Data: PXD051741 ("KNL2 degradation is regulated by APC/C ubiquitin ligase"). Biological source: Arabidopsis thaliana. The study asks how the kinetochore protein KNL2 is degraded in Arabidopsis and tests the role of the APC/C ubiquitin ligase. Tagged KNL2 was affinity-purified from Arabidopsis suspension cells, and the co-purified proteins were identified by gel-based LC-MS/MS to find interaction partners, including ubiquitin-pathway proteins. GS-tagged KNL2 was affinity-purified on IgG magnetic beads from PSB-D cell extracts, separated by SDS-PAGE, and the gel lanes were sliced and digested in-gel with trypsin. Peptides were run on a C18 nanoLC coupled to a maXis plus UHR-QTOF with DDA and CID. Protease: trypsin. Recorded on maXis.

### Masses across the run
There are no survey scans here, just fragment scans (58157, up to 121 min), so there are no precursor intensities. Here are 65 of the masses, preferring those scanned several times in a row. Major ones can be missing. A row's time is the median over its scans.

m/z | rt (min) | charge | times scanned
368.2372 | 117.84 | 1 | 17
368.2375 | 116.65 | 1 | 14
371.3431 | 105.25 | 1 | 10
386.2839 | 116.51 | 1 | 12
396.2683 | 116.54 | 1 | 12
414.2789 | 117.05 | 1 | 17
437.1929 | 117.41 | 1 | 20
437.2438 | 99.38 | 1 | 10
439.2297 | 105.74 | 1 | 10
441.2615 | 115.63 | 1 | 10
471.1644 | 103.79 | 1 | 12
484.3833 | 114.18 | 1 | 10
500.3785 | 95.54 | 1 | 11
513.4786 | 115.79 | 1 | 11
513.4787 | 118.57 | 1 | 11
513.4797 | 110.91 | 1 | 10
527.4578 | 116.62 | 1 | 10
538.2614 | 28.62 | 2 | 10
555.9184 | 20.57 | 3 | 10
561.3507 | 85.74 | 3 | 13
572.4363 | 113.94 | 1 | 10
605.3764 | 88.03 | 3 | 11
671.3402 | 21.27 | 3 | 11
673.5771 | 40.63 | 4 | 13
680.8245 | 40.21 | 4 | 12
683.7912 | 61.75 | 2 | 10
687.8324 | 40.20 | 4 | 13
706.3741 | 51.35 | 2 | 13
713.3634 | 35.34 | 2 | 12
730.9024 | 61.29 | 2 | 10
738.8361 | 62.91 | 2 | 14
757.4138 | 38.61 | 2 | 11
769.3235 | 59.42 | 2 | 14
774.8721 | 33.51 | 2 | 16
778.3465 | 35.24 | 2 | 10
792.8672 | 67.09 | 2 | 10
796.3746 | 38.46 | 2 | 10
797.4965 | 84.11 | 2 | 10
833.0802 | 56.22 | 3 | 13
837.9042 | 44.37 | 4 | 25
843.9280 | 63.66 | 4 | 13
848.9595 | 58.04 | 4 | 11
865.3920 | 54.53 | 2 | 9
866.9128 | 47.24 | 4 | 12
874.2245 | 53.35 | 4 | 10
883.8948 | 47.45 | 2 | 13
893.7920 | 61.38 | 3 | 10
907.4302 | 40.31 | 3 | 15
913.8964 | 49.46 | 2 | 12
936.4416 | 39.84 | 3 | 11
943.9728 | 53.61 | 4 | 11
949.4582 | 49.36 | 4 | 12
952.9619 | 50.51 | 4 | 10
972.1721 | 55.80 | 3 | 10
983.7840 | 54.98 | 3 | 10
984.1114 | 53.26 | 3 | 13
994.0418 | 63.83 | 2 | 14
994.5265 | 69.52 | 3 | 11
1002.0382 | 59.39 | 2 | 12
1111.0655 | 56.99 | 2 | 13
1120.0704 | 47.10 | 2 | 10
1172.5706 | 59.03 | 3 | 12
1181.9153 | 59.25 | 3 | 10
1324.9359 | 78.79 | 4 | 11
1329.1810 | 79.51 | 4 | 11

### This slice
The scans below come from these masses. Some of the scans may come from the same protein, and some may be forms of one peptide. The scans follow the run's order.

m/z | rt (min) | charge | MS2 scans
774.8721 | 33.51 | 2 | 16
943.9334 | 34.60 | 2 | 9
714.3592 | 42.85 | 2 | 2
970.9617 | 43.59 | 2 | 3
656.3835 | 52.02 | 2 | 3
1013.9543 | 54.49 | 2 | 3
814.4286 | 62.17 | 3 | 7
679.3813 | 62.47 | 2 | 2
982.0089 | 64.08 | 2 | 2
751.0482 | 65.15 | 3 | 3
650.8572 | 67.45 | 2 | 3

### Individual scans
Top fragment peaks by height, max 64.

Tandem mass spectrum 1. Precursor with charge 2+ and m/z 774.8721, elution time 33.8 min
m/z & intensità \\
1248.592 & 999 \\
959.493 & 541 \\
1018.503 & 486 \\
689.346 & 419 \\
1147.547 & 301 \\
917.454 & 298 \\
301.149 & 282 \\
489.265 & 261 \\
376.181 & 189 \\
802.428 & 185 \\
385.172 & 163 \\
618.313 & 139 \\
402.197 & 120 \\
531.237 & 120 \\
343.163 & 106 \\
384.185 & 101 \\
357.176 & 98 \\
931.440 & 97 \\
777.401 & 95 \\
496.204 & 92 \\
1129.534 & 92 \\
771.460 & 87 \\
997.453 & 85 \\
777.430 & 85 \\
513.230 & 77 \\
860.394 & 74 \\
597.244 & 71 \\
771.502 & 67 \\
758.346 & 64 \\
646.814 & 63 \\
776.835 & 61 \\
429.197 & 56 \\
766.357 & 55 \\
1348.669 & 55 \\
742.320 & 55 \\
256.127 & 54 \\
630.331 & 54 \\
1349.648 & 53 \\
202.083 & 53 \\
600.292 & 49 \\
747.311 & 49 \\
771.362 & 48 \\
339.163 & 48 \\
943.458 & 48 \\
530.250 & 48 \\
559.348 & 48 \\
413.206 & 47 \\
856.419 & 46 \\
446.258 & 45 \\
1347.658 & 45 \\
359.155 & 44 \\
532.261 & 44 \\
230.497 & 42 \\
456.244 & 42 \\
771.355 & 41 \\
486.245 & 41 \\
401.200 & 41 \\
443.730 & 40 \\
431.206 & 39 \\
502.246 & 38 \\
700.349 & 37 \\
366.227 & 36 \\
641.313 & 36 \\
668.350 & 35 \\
Peak identities: b(2) = 202.083; b(3) = 301.149; internal EIN-H2O = 339.163; internal EIN = 357.176; y(3)-NH3 = 359.155; y(3) = 376.181; b(4)-H2O = 384.185; b(4)-NH3 = 385.172; internal TDIA = 401.200; b(4) = 402.197; internal DIAE = 429.197; y(4) = 489.265; b(5)-H2O = 513.230; b(5) = 531.237; y(5)-H2O = 600.292; y(5) = 618.313; y(6) = 689.346; b(7) = 747.311; prec-NH3++ = 766.357; y(7) = 802.428; b(8) = 860.394; y(8) = 917.454; b(9) = 931.440; y(9) = 1018.503; y(10)-H2O = 1129.534; y(10) = 1147.547; y(11) = 1248.592; y(12) = 1347.658; y(12) M+1 = 1348.669
Leading candidate: SNVTETDIAEINDK (prob. 0.99)

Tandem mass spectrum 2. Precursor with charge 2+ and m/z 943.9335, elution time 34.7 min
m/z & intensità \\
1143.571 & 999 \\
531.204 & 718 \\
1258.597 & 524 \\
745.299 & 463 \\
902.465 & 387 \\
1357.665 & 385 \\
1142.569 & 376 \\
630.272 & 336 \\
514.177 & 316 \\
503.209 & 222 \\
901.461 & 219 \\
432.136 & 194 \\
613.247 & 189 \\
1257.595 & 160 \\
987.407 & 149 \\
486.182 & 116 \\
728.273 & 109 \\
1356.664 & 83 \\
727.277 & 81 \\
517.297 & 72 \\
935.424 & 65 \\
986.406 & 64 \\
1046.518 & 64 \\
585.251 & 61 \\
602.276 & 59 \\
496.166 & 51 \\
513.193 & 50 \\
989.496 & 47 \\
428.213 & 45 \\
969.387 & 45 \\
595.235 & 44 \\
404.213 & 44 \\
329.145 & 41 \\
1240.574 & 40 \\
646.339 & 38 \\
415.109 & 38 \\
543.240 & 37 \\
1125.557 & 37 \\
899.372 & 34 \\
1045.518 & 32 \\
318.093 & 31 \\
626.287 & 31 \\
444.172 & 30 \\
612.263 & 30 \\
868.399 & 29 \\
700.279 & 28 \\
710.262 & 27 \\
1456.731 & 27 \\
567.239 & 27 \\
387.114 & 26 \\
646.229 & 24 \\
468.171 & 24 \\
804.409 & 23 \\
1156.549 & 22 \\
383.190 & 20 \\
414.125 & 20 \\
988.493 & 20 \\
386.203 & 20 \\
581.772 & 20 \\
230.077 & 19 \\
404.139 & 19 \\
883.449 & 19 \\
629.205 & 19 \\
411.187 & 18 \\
Peak identities: b(3) = 318.093; internal DNV = 329.145; a(4) = 404.139; b(4)-H2O = 414.125; b(4)-NH3 = 415.109; internal DNVV = 428.213; b(4) = 432.136; internal DDNV = 444.172; a(5) = 503.209; b(5)-H2O = 513.193; b(5)-NH3 = 514.177; b(5) = 531.204; a(6) = 602.276; b(6)-H2O = 612.263; b(6)-NH3 = 613.247; b(6) = 630.272; b(7)-NH3 = 728.273; b(7) = 745.299
Leading candidate: SDDNVVDPM[Oxidation]NYSGTKVK via the M+2 peak (prob. 0.55); else other (prob. 0.45)

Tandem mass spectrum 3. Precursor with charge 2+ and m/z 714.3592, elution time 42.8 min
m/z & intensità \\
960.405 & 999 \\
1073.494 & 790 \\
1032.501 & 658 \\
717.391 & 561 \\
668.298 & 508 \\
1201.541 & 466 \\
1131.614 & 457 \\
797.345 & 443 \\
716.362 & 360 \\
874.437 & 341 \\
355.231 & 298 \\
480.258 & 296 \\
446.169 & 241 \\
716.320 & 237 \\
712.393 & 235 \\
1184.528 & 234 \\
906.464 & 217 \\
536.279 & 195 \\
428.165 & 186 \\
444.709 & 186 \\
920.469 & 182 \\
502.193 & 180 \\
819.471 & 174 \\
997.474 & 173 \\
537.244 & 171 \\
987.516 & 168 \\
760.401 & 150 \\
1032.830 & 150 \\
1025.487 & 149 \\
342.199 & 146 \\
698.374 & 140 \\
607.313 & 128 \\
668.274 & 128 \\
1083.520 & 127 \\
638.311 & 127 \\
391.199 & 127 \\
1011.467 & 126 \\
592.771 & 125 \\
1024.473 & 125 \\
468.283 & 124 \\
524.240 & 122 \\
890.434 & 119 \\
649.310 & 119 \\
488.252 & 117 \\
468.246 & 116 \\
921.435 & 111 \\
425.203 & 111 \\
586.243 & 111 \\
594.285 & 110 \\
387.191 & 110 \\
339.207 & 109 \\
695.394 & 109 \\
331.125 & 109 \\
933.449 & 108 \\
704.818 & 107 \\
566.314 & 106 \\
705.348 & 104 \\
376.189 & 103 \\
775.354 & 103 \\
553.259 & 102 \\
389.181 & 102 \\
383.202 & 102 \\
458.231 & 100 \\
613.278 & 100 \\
Peak identities: internal ENS = 331.125; b(3) = 355.231; y(3) = 376.189; y(8)++ = 537.244; y(9)-NH3++ = 592.771; y(10)-NH3++ = 649.310; y(5) = 668.298; prec-H2O++ = 705.348; y(6) = 797.345; b(7)-NH3 = 906.464; y(7) = 960.405; y(8) = 1073.494; y(9)-NH3 = 1184.528; y(9) = 1201.541
Leading candidate: LLQLYEYENSR (prob. 0.99)

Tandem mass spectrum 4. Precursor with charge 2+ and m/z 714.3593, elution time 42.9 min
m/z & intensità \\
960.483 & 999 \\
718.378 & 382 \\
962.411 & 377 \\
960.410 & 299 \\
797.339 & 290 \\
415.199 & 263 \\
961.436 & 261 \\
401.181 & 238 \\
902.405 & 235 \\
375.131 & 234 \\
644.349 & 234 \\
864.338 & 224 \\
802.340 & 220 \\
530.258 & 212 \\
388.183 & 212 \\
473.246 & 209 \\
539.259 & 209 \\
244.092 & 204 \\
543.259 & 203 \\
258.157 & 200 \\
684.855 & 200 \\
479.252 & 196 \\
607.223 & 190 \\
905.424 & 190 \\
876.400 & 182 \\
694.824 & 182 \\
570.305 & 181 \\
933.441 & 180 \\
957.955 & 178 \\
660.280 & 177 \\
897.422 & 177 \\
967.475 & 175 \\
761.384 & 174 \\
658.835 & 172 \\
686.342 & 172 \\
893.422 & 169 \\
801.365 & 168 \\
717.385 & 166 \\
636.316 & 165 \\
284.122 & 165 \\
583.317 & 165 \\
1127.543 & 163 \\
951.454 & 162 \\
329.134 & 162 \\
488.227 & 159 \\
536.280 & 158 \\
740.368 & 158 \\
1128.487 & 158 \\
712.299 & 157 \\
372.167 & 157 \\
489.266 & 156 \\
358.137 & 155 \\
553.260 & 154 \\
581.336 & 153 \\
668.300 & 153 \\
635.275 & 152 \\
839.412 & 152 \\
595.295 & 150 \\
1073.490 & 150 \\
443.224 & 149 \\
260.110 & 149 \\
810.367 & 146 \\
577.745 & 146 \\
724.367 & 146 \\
Same precursor as scan 3 and at about the same time. Recurring here: scan 3's y(5), y(6), y(7) and y(8).
Peak identities: y(5) = 668.300; y(6) = 797.339; y(7) = 960.410; y(8) = 1073.490
Leading candidate: LLQLYEYENSR (prob. 0.90)

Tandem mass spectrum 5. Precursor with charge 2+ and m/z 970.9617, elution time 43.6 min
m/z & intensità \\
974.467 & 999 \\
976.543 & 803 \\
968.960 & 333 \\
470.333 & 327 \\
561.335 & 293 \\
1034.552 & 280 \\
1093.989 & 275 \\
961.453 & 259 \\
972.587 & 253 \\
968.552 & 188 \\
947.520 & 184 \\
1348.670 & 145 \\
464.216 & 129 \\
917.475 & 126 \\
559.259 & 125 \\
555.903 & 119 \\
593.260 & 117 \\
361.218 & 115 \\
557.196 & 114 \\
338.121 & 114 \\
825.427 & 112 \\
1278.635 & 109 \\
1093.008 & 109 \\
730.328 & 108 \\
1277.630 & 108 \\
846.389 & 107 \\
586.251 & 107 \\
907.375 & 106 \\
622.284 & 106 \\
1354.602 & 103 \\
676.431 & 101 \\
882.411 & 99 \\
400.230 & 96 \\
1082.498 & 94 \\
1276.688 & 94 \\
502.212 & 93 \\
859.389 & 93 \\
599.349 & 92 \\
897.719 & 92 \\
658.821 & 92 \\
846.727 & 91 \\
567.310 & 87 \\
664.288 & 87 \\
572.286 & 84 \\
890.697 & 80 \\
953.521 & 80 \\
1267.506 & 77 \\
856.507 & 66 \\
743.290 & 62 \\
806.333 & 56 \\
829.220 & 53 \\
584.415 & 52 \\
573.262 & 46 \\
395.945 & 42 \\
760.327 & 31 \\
Peak identities: y(3) = 361.218; b(5) = 464.216; y(5) = 561.335; b(6) = 593.260; b(7) = 664.288; b(8)-H2O = 760.327; b(9) = 907.375; y(9) = 947.520; y(10) = 1034.552; b(13) = 1267.506; y(12) = 1277.630; y(12) M+1 = 1278.635; y(13) = 1348.670
Leading candidate: AFTSGEANESSDAISLVSR (prob. 0.90)

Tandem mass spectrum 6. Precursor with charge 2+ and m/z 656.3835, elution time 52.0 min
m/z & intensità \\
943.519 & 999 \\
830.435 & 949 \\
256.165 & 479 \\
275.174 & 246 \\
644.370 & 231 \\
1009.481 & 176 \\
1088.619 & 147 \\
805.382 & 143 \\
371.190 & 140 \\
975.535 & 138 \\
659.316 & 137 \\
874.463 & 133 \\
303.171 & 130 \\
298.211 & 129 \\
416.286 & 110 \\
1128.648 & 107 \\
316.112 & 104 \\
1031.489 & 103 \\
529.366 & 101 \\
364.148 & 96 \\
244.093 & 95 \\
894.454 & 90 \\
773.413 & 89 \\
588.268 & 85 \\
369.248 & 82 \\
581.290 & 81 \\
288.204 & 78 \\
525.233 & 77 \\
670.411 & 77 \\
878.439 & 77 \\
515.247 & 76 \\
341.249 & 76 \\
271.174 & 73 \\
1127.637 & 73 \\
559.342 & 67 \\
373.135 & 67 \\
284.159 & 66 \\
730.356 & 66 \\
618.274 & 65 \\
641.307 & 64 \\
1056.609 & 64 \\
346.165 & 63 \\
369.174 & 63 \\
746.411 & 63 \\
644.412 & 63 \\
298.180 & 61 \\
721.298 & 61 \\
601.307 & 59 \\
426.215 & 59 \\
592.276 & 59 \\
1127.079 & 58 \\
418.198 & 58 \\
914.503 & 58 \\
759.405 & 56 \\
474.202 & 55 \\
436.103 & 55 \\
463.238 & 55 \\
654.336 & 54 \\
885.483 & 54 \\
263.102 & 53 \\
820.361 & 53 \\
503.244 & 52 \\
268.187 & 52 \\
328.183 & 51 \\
Peak identities: internal EN = 244.093; b(3) = 256.165; y(2)-NH3 = 271.174; y(2) = 288.204; internal LAI = 298.211; b(4) = 369.248; internal ENE = 373.135; y(5) = 644.370; y(6) = 773.413; y(7) = 830.435; b(9)-NH3 = 894.454; y(8) = 943.519; y(9) = 1056.609; y(10) = 1127.637
Leading candidate: ALAILGENEILR (prob. 0.99)

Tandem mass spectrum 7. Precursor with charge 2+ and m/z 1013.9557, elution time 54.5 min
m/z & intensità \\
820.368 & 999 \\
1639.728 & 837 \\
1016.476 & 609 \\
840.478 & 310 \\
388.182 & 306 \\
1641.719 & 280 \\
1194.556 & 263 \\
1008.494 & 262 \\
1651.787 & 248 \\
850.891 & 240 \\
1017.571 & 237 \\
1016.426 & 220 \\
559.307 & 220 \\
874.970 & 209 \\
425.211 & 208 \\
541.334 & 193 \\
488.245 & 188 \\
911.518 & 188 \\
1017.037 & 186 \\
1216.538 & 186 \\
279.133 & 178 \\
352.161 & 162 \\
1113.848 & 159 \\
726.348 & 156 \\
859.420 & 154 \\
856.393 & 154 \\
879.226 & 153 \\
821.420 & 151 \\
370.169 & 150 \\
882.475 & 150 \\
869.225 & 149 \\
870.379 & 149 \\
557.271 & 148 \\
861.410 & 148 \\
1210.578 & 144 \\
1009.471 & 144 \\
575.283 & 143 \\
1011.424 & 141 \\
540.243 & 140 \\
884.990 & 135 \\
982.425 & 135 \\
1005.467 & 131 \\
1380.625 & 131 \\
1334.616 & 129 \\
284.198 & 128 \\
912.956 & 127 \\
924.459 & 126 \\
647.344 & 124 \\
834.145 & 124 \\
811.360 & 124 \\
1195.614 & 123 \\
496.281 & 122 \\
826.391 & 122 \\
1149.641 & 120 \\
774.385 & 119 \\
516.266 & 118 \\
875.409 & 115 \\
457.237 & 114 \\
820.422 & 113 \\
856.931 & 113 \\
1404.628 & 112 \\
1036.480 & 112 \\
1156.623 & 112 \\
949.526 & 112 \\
Peak identities: b(5)-H2O = 370.169; b(5) = 388.182; y(3) = 425.211; y(4) = 540.243; y(6) = 726.348; b(8) = 811.360; y(13)++ = 820.368; y(7)-NH3 = 856.393; b(9) = 924.459; y(10) = 1216.538; y(13) = 1639.728
Leading candidate: ASSAAPYYLDDFSVDSYR (prob. 0.90)

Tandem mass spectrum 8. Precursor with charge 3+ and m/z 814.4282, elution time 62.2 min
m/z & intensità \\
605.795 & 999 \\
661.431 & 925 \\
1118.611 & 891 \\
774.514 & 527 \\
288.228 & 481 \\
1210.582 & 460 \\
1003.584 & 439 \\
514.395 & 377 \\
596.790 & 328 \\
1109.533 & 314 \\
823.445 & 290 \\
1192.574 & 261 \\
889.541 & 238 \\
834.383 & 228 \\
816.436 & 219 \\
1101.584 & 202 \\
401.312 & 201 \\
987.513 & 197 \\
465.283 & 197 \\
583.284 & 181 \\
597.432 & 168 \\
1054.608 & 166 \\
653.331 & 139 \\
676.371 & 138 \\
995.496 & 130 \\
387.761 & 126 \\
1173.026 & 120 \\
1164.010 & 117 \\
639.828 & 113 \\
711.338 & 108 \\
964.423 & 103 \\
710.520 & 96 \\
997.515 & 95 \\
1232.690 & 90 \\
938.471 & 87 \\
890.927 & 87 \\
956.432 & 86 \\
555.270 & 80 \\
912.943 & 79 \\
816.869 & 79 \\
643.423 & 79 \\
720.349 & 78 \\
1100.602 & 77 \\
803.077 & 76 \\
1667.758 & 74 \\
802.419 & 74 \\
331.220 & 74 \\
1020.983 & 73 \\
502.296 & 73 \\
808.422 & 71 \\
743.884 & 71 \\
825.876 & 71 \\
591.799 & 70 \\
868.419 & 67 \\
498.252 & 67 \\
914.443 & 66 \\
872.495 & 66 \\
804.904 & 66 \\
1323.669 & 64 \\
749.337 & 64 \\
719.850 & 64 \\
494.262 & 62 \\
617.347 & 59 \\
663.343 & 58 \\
Peak identities: y(6)++ = 331.220; y(7)++ = 387.761; b(5) = 502.296; y(6)-H2O = 643.423; y(6) = 661.431; y(7) = 774.514; prec-H2O+++ = 808.422; b(15)-NH3++ = 825.876; b(15)++ = 834.383; b(16)++ = 890.927; b(15) = 1667.758
Leading candidate: TTIVSIGNC[Carbamidomethyl]EERGYSIVTVKSK (prob. 0.60); else other (prob. 0.40)

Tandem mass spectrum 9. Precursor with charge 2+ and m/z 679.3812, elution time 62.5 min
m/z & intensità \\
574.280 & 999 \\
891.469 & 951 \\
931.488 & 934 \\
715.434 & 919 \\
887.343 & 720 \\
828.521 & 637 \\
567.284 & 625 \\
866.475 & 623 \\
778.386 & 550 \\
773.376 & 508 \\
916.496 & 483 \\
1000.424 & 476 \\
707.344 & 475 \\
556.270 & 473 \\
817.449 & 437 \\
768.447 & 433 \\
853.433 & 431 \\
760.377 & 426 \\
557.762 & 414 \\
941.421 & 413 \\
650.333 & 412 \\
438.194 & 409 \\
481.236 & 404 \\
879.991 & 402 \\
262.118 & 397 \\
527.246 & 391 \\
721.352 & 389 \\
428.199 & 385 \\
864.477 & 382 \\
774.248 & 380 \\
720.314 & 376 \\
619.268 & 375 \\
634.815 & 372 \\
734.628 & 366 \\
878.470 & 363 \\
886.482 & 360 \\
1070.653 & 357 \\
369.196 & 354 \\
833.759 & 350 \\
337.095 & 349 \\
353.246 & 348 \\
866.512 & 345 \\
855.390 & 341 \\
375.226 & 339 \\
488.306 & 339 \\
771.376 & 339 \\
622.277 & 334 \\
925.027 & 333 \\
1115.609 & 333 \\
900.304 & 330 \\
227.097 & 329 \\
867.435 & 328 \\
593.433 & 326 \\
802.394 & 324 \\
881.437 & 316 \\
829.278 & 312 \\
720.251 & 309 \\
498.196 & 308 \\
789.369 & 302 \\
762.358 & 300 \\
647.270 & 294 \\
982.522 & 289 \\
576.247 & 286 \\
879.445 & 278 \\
Peak identities: y(3) = 375.226; y(4) = 488.306; y(6) = 715.434; y(7) = 828.521; b(8)-NH3 = 853.433; y(9) = 1070.653
Leading candidate: SAEELLNIIIDK (prob. 0.90)

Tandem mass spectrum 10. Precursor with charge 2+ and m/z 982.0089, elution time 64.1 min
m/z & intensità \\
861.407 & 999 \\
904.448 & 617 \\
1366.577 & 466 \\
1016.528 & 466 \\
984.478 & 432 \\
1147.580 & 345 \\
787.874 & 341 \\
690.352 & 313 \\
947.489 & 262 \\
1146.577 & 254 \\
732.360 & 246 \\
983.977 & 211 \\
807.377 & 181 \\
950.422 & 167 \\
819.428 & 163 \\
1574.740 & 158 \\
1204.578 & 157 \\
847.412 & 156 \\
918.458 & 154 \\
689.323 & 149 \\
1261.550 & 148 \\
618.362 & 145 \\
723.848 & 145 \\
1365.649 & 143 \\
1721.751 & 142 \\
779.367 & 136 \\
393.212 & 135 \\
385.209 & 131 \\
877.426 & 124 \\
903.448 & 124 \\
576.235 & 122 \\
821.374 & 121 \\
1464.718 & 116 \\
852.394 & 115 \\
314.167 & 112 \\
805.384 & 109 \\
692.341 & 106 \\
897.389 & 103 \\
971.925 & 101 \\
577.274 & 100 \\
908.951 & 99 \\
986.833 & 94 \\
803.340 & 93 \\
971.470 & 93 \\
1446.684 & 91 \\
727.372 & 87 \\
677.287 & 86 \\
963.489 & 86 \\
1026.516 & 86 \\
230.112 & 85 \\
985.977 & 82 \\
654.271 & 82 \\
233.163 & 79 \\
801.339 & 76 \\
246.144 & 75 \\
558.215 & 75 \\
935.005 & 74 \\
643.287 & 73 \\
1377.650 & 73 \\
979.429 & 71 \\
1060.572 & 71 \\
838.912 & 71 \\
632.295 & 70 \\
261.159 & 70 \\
Peak identities: b(3) = 314.167; b(4) = 385.209; y(5) = 618.362; y(7) = 819.428; b(8) = 903.448; y(8) = 947.489; b(9) = 1016.528; y(9) = 1060.572
Leading candidate: LEAAIEEFIQSNPQVFK (prob. 0.90)

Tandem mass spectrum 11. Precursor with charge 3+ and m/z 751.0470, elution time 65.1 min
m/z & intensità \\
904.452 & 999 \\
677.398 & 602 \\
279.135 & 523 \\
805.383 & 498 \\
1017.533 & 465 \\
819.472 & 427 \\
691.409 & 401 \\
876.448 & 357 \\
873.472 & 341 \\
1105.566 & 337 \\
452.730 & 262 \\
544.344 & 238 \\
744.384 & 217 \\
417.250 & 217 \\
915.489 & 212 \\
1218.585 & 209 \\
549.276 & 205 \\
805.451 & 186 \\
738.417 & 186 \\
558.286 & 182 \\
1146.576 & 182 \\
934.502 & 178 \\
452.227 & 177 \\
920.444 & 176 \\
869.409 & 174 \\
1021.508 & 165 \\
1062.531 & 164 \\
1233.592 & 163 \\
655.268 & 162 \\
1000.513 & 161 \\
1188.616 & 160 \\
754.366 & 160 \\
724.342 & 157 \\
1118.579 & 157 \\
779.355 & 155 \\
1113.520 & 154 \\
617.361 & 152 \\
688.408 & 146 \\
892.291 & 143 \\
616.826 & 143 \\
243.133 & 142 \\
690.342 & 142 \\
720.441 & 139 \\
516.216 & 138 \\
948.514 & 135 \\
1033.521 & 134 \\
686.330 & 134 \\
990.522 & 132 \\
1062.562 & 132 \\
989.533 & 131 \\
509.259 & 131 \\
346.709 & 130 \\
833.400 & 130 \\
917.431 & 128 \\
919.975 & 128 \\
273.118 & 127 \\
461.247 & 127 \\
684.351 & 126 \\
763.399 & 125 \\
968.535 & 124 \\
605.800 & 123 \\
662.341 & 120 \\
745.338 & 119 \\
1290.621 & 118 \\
Peak identities: nothing assigned
Leading candidate: not identified

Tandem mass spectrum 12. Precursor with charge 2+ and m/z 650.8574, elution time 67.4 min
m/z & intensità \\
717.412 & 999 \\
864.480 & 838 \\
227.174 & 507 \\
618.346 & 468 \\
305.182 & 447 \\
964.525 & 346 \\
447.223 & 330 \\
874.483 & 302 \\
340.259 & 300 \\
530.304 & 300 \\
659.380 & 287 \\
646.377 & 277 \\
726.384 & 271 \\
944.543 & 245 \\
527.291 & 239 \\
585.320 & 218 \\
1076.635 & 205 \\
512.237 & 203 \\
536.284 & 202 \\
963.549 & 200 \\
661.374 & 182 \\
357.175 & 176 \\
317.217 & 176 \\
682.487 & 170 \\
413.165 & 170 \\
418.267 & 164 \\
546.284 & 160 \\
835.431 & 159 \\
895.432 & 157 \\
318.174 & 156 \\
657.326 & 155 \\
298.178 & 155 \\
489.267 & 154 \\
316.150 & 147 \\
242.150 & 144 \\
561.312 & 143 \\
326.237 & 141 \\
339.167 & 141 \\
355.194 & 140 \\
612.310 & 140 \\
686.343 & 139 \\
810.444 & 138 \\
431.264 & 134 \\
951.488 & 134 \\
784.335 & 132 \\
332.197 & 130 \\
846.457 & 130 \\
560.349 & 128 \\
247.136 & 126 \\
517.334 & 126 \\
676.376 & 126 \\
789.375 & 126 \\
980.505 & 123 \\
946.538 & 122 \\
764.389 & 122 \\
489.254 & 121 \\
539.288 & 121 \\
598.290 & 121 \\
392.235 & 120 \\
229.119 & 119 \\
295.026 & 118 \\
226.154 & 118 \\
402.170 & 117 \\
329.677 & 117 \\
Peak identities: b(2) = 229.119; y(3) = 317.217; b(3)-H2O = 339.167; b(3) = 357.175; y(6) = 618.346; y(7) = 717.412; y(9) = 944.543
Leading candidate: DLQNLVSDVLGK (prob. 0.90)

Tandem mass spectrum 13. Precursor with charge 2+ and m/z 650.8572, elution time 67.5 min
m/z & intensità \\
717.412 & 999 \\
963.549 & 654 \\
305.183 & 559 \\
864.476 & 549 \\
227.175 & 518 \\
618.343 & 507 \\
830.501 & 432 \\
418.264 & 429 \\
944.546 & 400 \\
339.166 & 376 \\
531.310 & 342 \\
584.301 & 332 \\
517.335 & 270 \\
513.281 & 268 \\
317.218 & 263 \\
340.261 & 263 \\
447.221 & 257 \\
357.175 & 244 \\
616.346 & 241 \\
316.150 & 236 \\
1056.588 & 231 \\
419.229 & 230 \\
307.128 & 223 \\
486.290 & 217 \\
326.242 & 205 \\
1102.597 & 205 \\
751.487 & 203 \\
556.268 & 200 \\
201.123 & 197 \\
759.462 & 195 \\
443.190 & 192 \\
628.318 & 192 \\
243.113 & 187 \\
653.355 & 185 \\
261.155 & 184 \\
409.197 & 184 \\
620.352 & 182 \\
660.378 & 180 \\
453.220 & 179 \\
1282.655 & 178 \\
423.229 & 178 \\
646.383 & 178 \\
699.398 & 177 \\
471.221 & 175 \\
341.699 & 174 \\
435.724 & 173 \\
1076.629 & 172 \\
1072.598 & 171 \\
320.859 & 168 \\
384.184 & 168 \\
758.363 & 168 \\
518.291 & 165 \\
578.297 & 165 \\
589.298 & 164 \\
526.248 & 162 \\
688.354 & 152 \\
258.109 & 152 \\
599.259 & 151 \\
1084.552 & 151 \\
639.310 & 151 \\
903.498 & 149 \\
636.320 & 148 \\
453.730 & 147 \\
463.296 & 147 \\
Same precursor as scan 12 and at about the same time. Recurring here: that scan's b(3), y(3), y(6), y(7) and y(9).
Peak identities: a(2) = 201.123; y(3) = 317.218; b(3)-H2O = 339.166; b(3) = 357.175; b(4) = 471.221; y(5) = 531.310; b(5) = 584.301; y(6) = 618.343; y(7)-H2O = 699.398; y(7) = 717.412; y(8) = 830.501; y(9) = 944.546; y(10) = 1072.598
Leading candidate: DLQNLVSDVLGK (prob. 0.99)

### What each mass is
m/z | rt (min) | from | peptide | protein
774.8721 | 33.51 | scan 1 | SNVTETDIAEINDK | KNL2
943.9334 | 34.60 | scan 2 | SDDNVVDPM[Oxidation]NYSGTKVK via the M+2 peak (uncertain) | KNL2, if the peptide is right
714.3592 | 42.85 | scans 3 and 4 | LLQLYEYENSR | SNL2
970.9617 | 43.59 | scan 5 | AFTSGEANESSDAISLVSR | SNL2
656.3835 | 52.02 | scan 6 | ALAILGENEILR | PLA1
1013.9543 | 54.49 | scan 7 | ASSAAPYYLDDFSVDSYR | PLA1
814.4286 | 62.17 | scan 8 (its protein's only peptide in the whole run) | TTIVSIGNC[Carbamidomethyl]EERGYSIVTVKSK (uncertain) | ACR2, if the peptide is right (rests on one peptide)
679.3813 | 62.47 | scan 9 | SAEELLNIIIDK | SNL2
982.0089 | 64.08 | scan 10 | LEAAIEEFIQSNPQVFK | PLA1
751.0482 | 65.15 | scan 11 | no label | -
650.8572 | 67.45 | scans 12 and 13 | DLQNLVSDVLGK | SNL2

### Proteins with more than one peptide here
- Scans 3, 4, 5, 9, 12 and 13: 4 peptides of Paired amphipathic helix protein Sin3-like 2 (SNL2, Q9LFQ3). These scans cover residues 370-381, 544-555, 759-777 and 1193-1203 of its 1367 residues.
- Scans 6, 7 and 10: 3 peptides of Phospholipase A I (PLA1, F4HX15). These scans cover residues 475-486, 713-730 and 838-854 of its 1309 residues.